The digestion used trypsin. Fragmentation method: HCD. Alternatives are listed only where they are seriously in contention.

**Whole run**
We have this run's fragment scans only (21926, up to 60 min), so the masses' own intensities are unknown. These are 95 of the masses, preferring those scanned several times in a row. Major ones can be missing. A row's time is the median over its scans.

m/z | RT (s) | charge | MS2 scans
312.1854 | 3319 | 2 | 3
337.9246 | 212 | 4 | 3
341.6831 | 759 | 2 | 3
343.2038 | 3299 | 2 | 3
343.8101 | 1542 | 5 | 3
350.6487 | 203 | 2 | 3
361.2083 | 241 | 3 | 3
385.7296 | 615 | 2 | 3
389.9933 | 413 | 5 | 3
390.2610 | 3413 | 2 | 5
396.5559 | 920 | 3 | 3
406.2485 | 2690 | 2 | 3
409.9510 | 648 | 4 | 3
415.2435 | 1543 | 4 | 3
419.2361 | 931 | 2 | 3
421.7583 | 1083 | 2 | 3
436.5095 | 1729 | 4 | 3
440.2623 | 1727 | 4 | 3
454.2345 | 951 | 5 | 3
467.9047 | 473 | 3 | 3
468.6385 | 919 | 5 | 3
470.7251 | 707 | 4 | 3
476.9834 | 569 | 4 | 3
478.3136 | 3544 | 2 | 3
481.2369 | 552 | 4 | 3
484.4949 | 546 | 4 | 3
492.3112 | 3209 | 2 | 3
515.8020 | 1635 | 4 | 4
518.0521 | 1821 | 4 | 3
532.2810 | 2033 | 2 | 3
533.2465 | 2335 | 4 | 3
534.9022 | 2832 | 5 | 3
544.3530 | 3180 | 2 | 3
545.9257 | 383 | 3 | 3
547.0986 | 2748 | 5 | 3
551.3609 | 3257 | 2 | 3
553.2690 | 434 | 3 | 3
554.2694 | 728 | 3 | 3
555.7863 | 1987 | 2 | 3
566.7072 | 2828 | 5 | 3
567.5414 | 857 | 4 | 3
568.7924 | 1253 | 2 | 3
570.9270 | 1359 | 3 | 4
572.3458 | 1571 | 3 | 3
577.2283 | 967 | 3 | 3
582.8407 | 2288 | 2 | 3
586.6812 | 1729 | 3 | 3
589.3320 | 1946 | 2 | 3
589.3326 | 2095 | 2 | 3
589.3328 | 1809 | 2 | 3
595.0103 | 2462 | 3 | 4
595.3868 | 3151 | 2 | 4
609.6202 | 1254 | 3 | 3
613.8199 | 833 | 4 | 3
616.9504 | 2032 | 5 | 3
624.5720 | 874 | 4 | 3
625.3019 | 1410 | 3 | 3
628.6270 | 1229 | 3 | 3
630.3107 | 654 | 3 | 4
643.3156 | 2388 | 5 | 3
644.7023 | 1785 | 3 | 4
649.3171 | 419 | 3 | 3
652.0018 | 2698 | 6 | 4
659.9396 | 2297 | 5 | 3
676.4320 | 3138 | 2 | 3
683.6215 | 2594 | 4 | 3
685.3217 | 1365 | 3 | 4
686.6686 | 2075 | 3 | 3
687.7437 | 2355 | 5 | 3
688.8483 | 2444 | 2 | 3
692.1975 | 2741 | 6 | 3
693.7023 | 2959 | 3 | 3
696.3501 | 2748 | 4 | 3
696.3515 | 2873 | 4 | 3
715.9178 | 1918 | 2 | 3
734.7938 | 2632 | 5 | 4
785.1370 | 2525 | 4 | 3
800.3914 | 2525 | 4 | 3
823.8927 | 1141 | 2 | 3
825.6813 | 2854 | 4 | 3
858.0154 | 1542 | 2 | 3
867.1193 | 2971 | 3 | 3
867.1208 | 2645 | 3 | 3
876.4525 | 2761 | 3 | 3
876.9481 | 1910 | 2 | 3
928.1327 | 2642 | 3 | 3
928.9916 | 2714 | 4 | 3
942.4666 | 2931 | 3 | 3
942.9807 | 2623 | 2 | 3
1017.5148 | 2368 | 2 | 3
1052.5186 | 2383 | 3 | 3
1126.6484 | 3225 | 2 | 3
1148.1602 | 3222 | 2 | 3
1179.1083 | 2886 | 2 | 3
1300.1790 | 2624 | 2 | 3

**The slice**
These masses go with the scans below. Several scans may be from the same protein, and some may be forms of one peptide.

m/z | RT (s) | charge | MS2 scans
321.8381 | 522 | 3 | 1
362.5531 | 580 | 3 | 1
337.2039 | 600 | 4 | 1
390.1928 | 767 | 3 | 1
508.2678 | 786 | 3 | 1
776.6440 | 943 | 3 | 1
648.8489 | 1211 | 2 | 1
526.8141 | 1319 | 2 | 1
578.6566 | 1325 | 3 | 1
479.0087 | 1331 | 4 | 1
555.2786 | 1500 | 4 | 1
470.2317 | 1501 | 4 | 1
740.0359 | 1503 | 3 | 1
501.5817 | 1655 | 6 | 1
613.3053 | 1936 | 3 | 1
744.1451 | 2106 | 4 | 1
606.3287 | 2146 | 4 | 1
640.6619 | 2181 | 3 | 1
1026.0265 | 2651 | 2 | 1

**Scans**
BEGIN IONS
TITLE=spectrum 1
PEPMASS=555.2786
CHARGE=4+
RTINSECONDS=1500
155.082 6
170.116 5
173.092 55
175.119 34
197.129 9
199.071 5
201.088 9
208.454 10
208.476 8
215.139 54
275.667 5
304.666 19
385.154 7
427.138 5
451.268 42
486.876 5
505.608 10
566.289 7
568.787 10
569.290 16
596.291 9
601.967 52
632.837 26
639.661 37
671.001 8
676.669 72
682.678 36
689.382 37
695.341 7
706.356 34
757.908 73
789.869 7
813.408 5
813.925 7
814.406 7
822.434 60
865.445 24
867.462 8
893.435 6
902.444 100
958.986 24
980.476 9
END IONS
Ion assignments: 175.119 y1 | 451.268 y3 | 566.289 y4 | 695.341 y5 | 865.445 y7 | 980.476 y8 | 568.787 y9^2 | 632.837 y10^2 | 689.382 y11^2 | 757.908 y12^2 | 505.608 y12^3 | 822.434 y13^2 | 902.444 y14^2 | 601.967 y14^3 | 958.986 y15^2 | 639.661 y15^3 | 682.678 y16^3 | 706.356 y17^3 | 173.092 b2 | 813.925 y13-NH3^2 | 893.435 y14-H2O^2 | 155.082 b2-H2O | 201.088 int(AE) | 427.138 int(C[+57.0215]EH)
Top hit: TAEIC[+57.0215]EHLKRDGLEDYIR (almost certain, 99%)

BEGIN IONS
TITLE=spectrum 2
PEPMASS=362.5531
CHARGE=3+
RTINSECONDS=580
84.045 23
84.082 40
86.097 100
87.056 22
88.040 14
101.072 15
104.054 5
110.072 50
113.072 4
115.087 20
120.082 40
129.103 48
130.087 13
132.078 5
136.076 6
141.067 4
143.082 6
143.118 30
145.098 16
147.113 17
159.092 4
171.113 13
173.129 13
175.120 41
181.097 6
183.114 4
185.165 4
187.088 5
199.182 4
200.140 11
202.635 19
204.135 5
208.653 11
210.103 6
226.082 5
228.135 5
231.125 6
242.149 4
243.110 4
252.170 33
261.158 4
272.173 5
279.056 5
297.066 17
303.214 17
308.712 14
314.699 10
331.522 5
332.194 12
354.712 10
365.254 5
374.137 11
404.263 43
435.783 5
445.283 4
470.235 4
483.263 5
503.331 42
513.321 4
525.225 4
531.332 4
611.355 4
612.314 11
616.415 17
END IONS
Ion assignments: 175.120 y1 | 303.214 y2 | 404.263 y3 | 202.635 y3^2 | 503.331 y4 | 252.170 y4^2 | 616.415 y5 | 308.712 y5^2 | 365.254 y6^2 | 243.110 b2 | 470.235 b4 | 226.082 b2-NH3 | 87.056 a1 | 84.045 imm. Q-NH3 | 84.082 imm. K-NH3 | 86.097 imm. L/I | 101.072 imm. Q
Top hit: NQNLLVTKR (almost certain, 99%)

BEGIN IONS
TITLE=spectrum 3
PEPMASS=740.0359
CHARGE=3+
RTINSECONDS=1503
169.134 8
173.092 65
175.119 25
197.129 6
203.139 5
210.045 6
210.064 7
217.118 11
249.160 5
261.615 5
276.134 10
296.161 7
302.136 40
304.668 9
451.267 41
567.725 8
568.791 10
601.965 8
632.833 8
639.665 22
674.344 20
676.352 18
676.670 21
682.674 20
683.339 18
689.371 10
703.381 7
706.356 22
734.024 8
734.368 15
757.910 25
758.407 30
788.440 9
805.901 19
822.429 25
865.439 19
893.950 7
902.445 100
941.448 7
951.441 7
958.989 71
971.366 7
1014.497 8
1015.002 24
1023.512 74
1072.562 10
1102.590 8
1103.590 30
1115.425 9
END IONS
The same neutral mass as scan 1, in a different charge state and at about the same time. Shared peaks include that scan's y11^2, y12^2, y13^2, y14^2, y15^2, y15^3, y16^3 and y17^3.
Ion assignments: 175.119 y1 | 451.267 y3 | 865.439 y7 | 568.791 y9^2 | 632.833 y10^2 | 689.371 y11^2 | 757.910 y12^2 | 822.429 y13^2 | 902.445 y14^2 | 958.989 y15^2 | 639.665 y15^3 | 1023.512 y16^2 | 682.674 y16^3 | 706.356 y17^3 | 173.092 b2 | 302.136 b3 | 1014.497 y16-H2O^2 | 1015.002 y16-NH3^2 | 734.024 prec-H2O^3 | 734.368 prec-NH3^3 | 758.407 y12^2 iso1
Top hit: TAEIC[+57.0215]EHLKRDGLEDYIR (almost certain, 99%)

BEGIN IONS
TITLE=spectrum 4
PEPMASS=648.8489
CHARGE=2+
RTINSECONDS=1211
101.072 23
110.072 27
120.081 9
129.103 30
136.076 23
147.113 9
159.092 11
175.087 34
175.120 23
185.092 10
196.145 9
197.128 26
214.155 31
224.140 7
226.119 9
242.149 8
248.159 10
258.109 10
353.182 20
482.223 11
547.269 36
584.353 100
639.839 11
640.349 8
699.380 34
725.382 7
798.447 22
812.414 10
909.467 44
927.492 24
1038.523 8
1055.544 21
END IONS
Ion assignments: 175.120 y1 | 584.353 y6 | 699.380 y7 | 927.492 y9 | 1055.544 y10 | 242.149 b2 | 909.467 b8 | 1038.523 y10-NH3 | 224.140 b2-H2O | 353.182 b3-NH3 | 101.072 a1 | 214.155 a2 | 639.839 prec-H2O^2 | 197.128 int(PV)
Top hit: QLQDIDPVAAAR (almost certain, 99%)

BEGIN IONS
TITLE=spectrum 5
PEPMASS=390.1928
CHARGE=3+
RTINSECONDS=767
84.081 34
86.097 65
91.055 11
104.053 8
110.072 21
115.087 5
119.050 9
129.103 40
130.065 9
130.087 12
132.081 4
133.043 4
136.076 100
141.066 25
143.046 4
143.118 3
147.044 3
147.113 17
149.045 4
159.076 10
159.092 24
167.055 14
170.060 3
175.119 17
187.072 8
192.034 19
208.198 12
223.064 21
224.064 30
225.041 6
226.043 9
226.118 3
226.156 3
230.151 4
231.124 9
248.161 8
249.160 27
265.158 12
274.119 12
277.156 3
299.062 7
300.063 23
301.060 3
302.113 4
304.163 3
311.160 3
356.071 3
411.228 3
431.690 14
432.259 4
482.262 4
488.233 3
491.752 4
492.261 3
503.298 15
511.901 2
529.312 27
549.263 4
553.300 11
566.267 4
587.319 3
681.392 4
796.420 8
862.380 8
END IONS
Ion assignments: 147.113 y1 | 248.161 y2 | 411.228 y3 | 482.262 y4 | 553.300 y5 | 277.156 y5^2 | 681.392 y6 | 796.420 y7 | 491.752 y8^2 | 549.263 y9^2 | 187.072 b2 | 129.103 y1-H2O | 130.087 y1-NH3 | 230.151 y2-H2O | 159.076 a2 | 84.081 imm. K-NH3 | 136.076 imm. Y | 159.092 imm. W
Top hit: ADWDKAAYTK (almost certain, 99%)

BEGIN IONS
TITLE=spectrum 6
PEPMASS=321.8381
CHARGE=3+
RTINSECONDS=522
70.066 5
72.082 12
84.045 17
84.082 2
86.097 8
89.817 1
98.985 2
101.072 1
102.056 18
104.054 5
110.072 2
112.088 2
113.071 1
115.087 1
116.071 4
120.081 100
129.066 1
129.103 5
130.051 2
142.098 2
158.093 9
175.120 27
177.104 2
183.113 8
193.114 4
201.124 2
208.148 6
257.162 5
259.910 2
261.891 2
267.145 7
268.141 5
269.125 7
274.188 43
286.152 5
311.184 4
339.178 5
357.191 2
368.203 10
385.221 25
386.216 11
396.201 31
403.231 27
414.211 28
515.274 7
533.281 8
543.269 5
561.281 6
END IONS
Ion assignments: 175.120 y1 | 274.188 y2 | 403.231 y3 | 286.152 b2 | 357.191 b3 | 414.211 b4 | 561.281 b5 | 158.093 y1-NH3 | 257.162 y2-NH3 | 385.221 y3-H2O | 193.114 y3-H2O^2 | 268.141 b2-H2O | 269.125 b2-NH3 | 339.178 b3-H2O | 396.201 b4-H2O | 543.269 b5-H2O | 102.056 a1 | 386.216 a4 | 533.281 a5 | 101.072 int(AG-CO) | 129.066 int(AG) | 72.082 imm. V | 84.045 imm. E-H2O | 112.088 imm. R-NH3 | 120.081 imm. F
Top hit: ERAGFEVR (almost certain, 99%)

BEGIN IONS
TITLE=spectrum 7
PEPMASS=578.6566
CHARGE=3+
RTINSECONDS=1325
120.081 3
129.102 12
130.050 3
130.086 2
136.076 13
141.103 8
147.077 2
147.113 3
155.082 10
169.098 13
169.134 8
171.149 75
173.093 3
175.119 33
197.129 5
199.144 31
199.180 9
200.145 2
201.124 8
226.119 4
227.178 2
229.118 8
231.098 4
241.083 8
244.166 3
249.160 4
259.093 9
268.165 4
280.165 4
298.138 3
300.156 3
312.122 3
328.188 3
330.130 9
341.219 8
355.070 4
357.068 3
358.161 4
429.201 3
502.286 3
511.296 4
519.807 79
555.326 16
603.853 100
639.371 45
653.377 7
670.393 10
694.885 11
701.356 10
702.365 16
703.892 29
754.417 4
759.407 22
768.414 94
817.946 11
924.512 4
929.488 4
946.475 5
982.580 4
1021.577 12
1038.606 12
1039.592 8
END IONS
Ion assignments: 175.119 y1 | 1038.606 y9 | 519.807 y9^2 | 555.326 y10^2 | 603.853 y11^2 | 639.371 y12^2 | 703.892 y13^2 | 768.414 y14^2 | 817.946 y15^2 | 199.144 b2 | 328.188 b3 | 653.377 y5-NH3 | 754.417 y6-NH3 | 1021.577 y9-NH3 | 511.296 y9-NH3^2 | 694.885 y13-H2O^2 | 759.407 y14-H2O^2 | 171.149 a2 | 141.103 int(AP-CO) | 155.082 int(PG) | 169.098 int(AP) | 201.124 int(VE-CO) | 226.119 int(APG) | 229.118 int(VE) | 231.098 int(EE-CO) | 241.083 int(EE-H2O) | 259.093 int(EE) | 268.165 int(PGI) | 298.138 int(EAP) | 312.122 int(EEA-H2O) | 330.130 int(EEA) | 358.161 int(VEE) | 429.201 int(VEEA)
Top hit: VVEEAPAPGITPELRR (almost certain, 99%)

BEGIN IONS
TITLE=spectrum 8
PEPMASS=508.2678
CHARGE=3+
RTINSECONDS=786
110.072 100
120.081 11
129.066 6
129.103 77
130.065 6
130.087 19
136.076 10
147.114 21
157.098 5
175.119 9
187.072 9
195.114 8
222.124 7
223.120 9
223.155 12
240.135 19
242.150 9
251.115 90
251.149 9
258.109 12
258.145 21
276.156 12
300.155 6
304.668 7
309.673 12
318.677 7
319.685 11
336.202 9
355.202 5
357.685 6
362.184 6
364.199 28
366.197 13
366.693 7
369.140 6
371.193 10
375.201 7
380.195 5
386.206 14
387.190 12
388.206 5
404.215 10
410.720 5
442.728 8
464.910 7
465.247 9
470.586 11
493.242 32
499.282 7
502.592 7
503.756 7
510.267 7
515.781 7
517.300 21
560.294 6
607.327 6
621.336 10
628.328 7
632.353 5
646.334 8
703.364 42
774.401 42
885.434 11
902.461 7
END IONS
Ion assignments: 147.114 y1 | 276.156 y2 | 404.215 y3 | 517.300 y4 | 703.364 y6 | 774.401 y7 | 902.461 y8 | 515.781 y9^2 | 470.586 y12^3 | 251.115 b2 | 364.199 b3 | 493.242 b4 | 621.336 b5 | 375.201 b6^2 | 410.720 b7^2 | 503.756 b9^2 | 560.294 b10^2 | 129.103 y1-H2O | 130.087 y1-NH3 | 258.145 y2-H2O | 386.206 y3-H2O | 387.190 y3-NH3 | 628.328 y5-H2O | 885.434 y8-NH3 | 442.728 y8-H2O^2 | 366.197 b6-H2O^2 | 366.693 b6-NH3^2 | 223.120 a2 | 336.202 a3 | 465.247 a4 | 502.592 prec-NH3^3 | 129.066 int(AG) | 187.072 int(GE) | 223.155 int(HI-CO) | 242.150 int(LQ) | 251.149 int(HI) | 258.109 int(QE) | 300.155 int(GEL) | 362.184 int(HIE-H2O) | 371.193 int(ELQ) | 380.195 int(HIE) | 110.072 imm. H
Top hit: [+42.0106]-AHIEKQAGELQEK (almost certain, 99%)

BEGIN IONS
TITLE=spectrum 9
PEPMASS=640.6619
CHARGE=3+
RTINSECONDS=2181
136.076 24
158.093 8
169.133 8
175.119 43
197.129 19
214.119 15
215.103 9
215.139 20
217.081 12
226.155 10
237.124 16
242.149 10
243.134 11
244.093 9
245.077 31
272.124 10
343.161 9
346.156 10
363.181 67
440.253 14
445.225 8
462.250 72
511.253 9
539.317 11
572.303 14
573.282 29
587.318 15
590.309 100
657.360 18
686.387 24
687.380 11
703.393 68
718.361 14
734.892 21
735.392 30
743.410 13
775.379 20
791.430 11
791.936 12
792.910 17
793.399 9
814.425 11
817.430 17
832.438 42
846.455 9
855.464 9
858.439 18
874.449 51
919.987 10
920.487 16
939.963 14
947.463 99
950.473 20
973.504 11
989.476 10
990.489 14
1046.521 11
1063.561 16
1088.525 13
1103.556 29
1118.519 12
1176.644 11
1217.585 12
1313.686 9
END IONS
Ion assignments: 175.119 y1 | 363.181 y3 | 462.250 y4 | 590.309 y5 | 703.393 y6 | 832.438 y7 | 947.463 y8 | 1046.521 y9 | 1103.556 y10 | 197.129 b2 | 440.253 b4 | 539.317 b5 | 686.387 b6 | 817.430 b7 | 874.449 b8 | 1217.585 b11 | 158.093 y1-NH3 | 346.156 y3-NH3 | 445.225 y4-NH3 | 573.282 y5-NH3 | 814.425 y7-H2O | 169.133 a2 | 846.455 a8 | 215.103 int(DV) | 215.139 int(EL-CO) | 217.081 int(DE-CO) | 226.155 int(PK) | 242.149 int(LQ) | 243.134 int(EL) | 245.077 int(DE) | 272.124 int(GVD) | 587.318 int(PKDVF) | 718.361 int(PKDVFM)
Top hit: VPKDVFMGVDELQVGMR (almost certain, 99%)

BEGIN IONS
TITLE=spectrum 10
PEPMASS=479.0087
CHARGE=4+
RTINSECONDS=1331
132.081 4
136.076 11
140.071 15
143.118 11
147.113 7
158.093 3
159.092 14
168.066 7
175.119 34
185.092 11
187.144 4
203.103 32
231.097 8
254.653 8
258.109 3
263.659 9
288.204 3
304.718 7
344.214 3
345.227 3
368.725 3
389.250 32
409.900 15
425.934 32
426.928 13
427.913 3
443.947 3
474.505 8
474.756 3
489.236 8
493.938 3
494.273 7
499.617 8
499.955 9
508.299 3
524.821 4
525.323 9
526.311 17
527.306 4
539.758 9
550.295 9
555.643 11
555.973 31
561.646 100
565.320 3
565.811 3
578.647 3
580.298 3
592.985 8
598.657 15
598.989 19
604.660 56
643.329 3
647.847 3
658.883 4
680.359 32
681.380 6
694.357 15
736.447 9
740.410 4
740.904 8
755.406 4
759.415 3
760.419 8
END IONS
Ion assignments: 175.119 y1 | 288.204 y2 | 389.250 y3 | 526.311 y4 | 263.659 y4^2 | 736.447 y6 | 368.725 y6^2 | 524.821 y9^2 | 499.617 y12^3 | 561.646 y13^3 | 604.660 y14^3 | 231.097 b2 | 539.758 b8^2 | 694.357 b11^2 | 580.298 b14^3 | 158.093 y1-NH3 | 508.299 y4-H2O | 254.653 y4-H2O^2 | 658.883 y11-NH3^2 | 740.410 y12-NH3^2 | 203.103 a2 | 474.505 prec-H2O^4 | 474.756 prec-NH3^4 | 136.076 imm. Y | 159.092 imm. W | 499.955 y12^3 iso1
Top hit: TEWYREGRVPLHTLR (almost certain, 99%)

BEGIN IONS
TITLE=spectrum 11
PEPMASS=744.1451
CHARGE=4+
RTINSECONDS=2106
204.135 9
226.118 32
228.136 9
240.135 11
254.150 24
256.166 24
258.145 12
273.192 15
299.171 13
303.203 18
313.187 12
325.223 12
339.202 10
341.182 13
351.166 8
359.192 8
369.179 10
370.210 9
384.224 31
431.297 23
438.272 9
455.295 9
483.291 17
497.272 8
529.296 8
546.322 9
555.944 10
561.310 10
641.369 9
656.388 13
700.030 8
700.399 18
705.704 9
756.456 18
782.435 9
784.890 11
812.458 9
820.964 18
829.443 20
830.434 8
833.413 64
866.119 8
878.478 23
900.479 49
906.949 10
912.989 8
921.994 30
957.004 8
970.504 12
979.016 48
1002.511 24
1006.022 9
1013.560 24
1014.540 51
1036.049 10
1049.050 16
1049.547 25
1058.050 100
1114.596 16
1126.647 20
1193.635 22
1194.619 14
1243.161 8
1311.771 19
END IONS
Ion assignments: 204.135 y2 | 303.203 y3 | 431.297 y4 | 546.322 y5 | 256.166 b3 | 384.224 b4 | 483.291 b5 | 641.369 b7 | 957.004 b19^2 | 1013.560 b20^2 | 1049.050 b21^2 | 529.296 y5-NH3 | 921.994 y17-H2O^2 | 1058.050 y20-H2O^2 | 455.295 a5 | 240.135 int(VGT-H2O) | 258.145 int(VGT) | 299.171 int(AQV) | 313.187 int(IAQ) | 359.192 int(GTIS) | 1049.547 b21^2 iso1
Top hit: AIAQVGTISANSDETVGK[+57.0215]LIAEAMDKVGK (less likely, 15%); else AIAQVGTISANSD[+57.0215]ETVGKLIAEAMDKVGK (less likely, 10%); else AIAQVGTISANSDE[+57.0215]TVGKLIAEAMDKVGK (less likely, 5%); else something unlisted (more likely than not, 70%)
The peaks do not settle the modification site.

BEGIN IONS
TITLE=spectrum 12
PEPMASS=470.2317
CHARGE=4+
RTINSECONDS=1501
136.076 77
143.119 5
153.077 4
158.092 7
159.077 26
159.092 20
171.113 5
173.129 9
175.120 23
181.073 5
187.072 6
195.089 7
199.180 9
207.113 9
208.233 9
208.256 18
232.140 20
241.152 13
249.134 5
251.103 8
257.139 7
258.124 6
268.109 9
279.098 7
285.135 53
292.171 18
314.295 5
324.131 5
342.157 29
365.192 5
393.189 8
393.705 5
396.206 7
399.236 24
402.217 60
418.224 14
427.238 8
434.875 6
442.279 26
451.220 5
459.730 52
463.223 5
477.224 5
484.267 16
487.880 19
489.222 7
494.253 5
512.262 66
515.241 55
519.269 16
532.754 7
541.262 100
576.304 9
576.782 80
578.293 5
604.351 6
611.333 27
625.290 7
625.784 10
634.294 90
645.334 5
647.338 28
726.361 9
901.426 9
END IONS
Ion assignments: 175.120 y1 | 232.140 y2 | 418.224 y3 | 519.269 y4 | 402.217 y6^2 | 459.730 y7^2 | 541.262 y8^2 | 576.782 y9^2 | 634.294 y10^2 | 285.135 b2 | 342.157 b3 | 512.262 b5 | 611.333 b6 | 726.361 b7 | 158.092 y1-NH3 | 393.705 y6-NH3^2 | 901.426 y7-NH3 | 451.220 y7-NH3^2 | 532.754 y8-NH3^2 | 625.290 y10-H2O^2 | 625.784 y10-NH3^2 | 494.253 b5-H2O | 257.139 a2 | 484.267 a5 | 143.119 int(GL-CO) | 159.077 int(DA-CO) | 171.113 int(GL) | 187.072 int(DA) | 195.089 int(HG) | 251.103 int(YD-CO) | 279.098 int(YD) | 365.192 int(HGLG) | 136.076 imm. Y | 159.092 imm. W
Top hit: FHGLGVDAYDRQTWGR (almost certain, 99%)

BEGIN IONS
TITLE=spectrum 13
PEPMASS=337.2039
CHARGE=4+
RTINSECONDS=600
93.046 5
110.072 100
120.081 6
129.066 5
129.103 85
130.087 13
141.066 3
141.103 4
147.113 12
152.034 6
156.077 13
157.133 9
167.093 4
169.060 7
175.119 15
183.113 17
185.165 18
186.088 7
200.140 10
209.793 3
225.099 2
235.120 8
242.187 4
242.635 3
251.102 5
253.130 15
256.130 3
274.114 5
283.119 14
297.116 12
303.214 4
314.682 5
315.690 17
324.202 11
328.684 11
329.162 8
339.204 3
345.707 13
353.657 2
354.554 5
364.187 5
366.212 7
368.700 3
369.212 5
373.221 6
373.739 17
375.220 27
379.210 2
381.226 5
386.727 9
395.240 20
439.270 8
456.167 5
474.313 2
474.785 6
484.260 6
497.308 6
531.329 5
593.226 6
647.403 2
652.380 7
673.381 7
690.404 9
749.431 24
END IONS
Ion assignments: 156.077 y1 | 253.130 y2 | 381.226 y3 | 652.380 y6 | 749.431 y7 | 375.220 y7^2 | 439.270 y8^2 | 474.785 y9^2 | 531.329 y10^2 | 354.554 y10^3 | 186.088 b2 | 235.120 y2-H2O | 366.212 y7-H2O^2 | 169.060 b2-NH3 | 339.204 b7-NH3^2 | 256.130 int(PGT) | 369.212 int(PGTI) | 497.308 int(PGTIK) | 110.072 imm. H
Top hit: GQVLAKPGTIKPH (almost certain, 99%)

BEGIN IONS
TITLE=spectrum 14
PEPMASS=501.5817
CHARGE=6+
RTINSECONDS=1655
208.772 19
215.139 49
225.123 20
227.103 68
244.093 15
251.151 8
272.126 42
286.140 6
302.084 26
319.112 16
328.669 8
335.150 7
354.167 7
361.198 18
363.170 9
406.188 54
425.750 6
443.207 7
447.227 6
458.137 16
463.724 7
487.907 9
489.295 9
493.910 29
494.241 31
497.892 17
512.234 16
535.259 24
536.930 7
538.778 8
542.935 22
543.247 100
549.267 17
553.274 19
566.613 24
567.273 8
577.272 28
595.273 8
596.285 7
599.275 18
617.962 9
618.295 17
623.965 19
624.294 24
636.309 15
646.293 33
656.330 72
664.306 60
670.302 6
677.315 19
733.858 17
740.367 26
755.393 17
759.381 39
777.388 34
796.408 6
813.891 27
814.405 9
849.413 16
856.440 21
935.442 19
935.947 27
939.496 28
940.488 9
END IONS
Ion assignments: 335.150 y2 | 406.188 y3 | 543.247 y4 | 272.126 y4^2 | 656.330 y5 | 328.669 y5^2 | 755.393 y6 | 856.440 y7 | 740.367 y13^2 | 493.910 y13^3 | 813.891 y14^2 | 542.935 y14^3 | 849.413 y15^2 | 566.613 y15^3 | 935.442 y17^2 | 623.965 y17^3 | 595.273 b5 | 939.496 y8-H2O | 538.778 y9-H2O^2 | 596.285 y10-H2O^2 | 225.123 b2-H2O | 577.272 b5-H2O | 664.306 b6-H2O | 777.388 b7-H2O | 215.139 a2 | 227.103 int(PE) | 244.093 int(GDA) | 251.151 int(LH) | 286.140 int(IGD) | 512.234 int(PEIGD) | 494.241 y13^3 iso1 | 624.294 y17^3 iso1 | 935.947 y17^2 iso1
Top hit: ELTNHSLPEIGDAFGGRDHTTVLHAC[+57.0215]R as its M+1 isotope (highly likely, 90%)

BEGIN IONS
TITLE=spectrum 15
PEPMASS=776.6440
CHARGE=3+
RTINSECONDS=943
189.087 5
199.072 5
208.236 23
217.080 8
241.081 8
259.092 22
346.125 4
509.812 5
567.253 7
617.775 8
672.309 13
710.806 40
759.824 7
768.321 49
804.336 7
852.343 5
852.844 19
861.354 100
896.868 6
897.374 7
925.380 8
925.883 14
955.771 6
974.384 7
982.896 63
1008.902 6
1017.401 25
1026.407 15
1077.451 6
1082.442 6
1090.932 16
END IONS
Ion assignments: 672.309 b5 | 567.253 b9^2 | 617.775 b10^2 | 710.806 b12^2 | 768.321 b13^2 | 861.354 b15^2 | 896.868 b16^2 | 925.380 b17^2 | 982.896 b18^2 | 1026.407 b19^2 | 1090.932 b20^2 | 259.092 y2-H2O | 346.125 y3-H2O | 852.343 b15-H2O^2 | 852.844 b15-NH3^2 | 974.384 b18-NH3^2 | 1017.401 b19-H2O^2 | 189.087 int(SE-CO) | 199.072 int(SE-H2O) | 217.080 int(SE) | 897.374 b16^2 iso1 | 925.883 b17^2 iso1
Top hit: ERRDDFANETADDADAGDSEE (almost certain, 99%)

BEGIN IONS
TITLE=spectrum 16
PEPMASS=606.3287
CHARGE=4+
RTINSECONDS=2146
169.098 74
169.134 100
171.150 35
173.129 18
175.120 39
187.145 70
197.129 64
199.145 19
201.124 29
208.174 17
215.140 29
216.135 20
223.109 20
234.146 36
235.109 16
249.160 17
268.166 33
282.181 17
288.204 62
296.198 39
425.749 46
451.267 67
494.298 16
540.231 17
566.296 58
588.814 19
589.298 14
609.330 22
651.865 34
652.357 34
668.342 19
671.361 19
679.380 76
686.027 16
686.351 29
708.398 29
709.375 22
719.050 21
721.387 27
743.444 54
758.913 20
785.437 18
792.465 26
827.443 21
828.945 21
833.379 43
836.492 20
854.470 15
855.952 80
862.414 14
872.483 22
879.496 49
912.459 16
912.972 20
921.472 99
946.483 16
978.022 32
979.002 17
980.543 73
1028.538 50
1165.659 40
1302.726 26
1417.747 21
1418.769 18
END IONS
Ion assignments: 175.120 y1 | 288.204 y2 | 451.267 y3 | 566.296 y4 | 679.380 y5 | 792.465 y6 | 879.496 y7 | 980.543 y8 | 1165.659 y10 | 1302.726 y11 | 651.865 y11^2 | 1417.747 y12 | 709.375 y12^2 | 758.913 y13^2 | 827.443 y14^2 | 855.952 y15^2 | 921.472 y16^2 | 978.022 y17^2 | 1028.538 y18^2 | 686.027 y18^3 | 719.050 y19^3 | 169.098 b2 | 268.166 b3 | 912.459 y16-H2O^2 | 169.134 int(PV-CO) | 171.150 int(VV-CO) | 173.129 int(VT-CO) | 187.145 int(TI-CO) | 197.129 int(PV) | 199.145 int(VV) | 201.124 int(VT) | 215.140 int(TI) | 296.198 int(PVV)
Top hit: APVVTIMGHVDHGKTSLLDYIR (almost certain, 99%)
Likely co-fragmented peptide: ERAEISM[+15.9949]LEGAVLDIR (3+, m/z 606.65): 686.351 b6 | 743.444 y7 | 833.379 b7 | 872.483 y8

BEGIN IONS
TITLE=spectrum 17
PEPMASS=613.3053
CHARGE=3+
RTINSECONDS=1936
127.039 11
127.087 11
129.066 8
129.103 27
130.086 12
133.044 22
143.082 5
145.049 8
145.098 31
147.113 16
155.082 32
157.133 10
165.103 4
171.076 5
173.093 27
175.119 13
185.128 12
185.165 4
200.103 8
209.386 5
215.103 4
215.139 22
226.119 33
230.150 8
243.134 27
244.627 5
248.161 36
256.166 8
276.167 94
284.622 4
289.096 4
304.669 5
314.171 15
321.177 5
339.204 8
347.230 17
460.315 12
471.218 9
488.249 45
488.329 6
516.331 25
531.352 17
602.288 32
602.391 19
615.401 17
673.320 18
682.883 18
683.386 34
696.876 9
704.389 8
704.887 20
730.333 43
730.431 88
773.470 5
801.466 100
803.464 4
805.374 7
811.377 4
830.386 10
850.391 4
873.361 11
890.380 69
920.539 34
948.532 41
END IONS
Ion assignments: 175.119 y1 | 276.167 y2 | 488.249 y4 | 244.627 y4^2 | 602.288 y5 | 673.320 y6 | 890.380 y8 | 516.331 b4 | 615.401 b5 | 730.431 b6 | 801.466 b7 | 948.532 b8 | 471.218 y4-NH3 | 873.361 y8-NH3 | 127.087 b2-NH3^2 | 773.470 a7 | 920.539 a8 | 129.066 int(GA) | 215.103 int(VD) | 289.096 int(C[+57.0215]GA) | 314.171 int(VVD) | 133.044 imm. C(cam)
Top hit: RLFVVDAFC[+57.0215]GANPDTR (almost certain, 99%)

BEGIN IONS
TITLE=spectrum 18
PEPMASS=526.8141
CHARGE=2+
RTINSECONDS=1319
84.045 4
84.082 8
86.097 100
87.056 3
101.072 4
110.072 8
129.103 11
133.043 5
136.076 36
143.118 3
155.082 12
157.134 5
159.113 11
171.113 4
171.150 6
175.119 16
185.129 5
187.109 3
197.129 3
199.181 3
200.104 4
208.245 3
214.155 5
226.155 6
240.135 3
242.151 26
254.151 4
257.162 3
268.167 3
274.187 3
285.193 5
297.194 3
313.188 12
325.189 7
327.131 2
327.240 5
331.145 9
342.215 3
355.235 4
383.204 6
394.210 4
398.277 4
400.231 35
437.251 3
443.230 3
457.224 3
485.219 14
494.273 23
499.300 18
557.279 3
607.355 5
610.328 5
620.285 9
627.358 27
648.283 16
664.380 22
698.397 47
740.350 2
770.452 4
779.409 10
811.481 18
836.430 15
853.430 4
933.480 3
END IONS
Ion assignments: 175.119 y1 | 400.231 y4 | 499.300 y5 | 627.358 y6 | 698.397 y7 | 811.481 y8 | 242.151 b3 | 355.235 b4 | 383.204 y4-NH3 | 610.328 y6-NH3 | 101.072 a2 | 214.155 a3 | 327.240 a4 | 143.118 int(GI-CO) | 157.134 int(LA-CO) | 171.113 int(GI) | 185.129 int(LA) | 197.129 int(VP) | 200.104 int(AQ) | 268.167 int(VPA) | 313.188 int(LAQ) | 325.189 int(QVP) | 84.045 imm. Q-NH3 | 86.097 imm. L/I
Top hit: AGILAQVPAGR (almost certain, 99%)

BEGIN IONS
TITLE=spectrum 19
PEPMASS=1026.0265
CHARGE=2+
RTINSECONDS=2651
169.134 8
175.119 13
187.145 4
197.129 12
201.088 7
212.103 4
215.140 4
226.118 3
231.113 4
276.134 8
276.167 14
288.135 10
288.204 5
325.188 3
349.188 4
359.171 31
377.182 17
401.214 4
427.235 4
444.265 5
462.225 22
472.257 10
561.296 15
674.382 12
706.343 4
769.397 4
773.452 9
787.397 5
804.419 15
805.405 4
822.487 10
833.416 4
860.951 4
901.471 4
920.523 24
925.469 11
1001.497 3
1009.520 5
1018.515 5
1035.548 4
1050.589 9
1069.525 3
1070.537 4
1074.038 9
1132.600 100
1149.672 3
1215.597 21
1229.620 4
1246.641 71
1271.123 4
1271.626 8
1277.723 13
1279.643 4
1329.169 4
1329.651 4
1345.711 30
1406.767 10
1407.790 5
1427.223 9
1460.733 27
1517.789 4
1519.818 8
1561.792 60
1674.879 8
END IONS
Ion assignments: 175.119 y1 | 276.167 y2 | 462.225 y4 | 561.296 y5 | 674.382 y6 | 773.452 y7 | 920.523 y8 | 1035.548 y9 | 1132.600 y10 | 1246.641 y11 | 1345.711 y12 | 1460.733 y13 | 1561.792 y14 | 1674.879 y15 | 276.134 b3 | 377.182 b4 | 706.343 b7 | 805.405 b8 | 1018.515 y9-NH3 | 1229.620 y11-NH3 | 359.171 b4-H2O | 472.257 b5-H2O | 787.397 b8-H2O | 349.188 a4 | 187.145 int(TI-CO) | 197.129 int(TI-H2O) | 212.103 int(NP) | 215.140 int(TI)
Top hit: AGFTITDVNPDFVIVGETR (almost certain, 99%)

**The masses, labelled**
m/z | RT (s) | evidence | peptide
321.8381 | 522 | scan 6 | ERAGFEVR
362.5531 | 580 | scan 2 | NQNLLVTKR
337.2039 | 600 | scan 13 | GQVLAKPGTIKPH
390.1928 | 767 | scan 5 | ADWDKAAYTK
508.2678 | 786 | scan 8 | [+42.0106]-AHIEKQAGELQEK
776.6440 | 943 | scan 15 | ERRDDFANETADDADAGDSEE
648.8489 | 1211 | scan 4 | QLQDIDPVAAAR
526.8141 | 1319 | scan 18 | AGILAQVPAGR
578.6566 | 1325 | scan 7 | VVEEAPAPGITPELRR
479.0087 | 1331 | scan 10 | TEWYREGRVPLHTLR
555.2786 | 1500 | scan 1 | TAEIC[+57.0215]EHLKRDGLEDYIR
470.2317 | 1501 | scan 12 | FHGLGVDAYDRQTWGR
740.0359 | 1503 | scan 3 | TAEIC[+57.0215]EHLKRDGLEDYIR
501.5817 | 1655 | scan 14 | ELTNHSLPEIGDAFGGRDHTTVLHAC[+57.0215]R as its M+1 isotope
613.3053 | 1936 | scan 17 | RLFVVDAFC[+57.0215]GANPDTR
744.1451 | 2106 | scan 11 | AIAQVGTISANSDETVGK[+57.0215]LIAEAMDKVGK (only a guess)
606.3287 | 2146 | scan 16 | APVVTIMGHVDHGKTSLLDYIR
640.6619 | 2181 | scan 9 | VPKDVFMGVDELQVGMR
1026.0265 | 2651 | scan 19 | AGFTITDVNPDFVIVGETR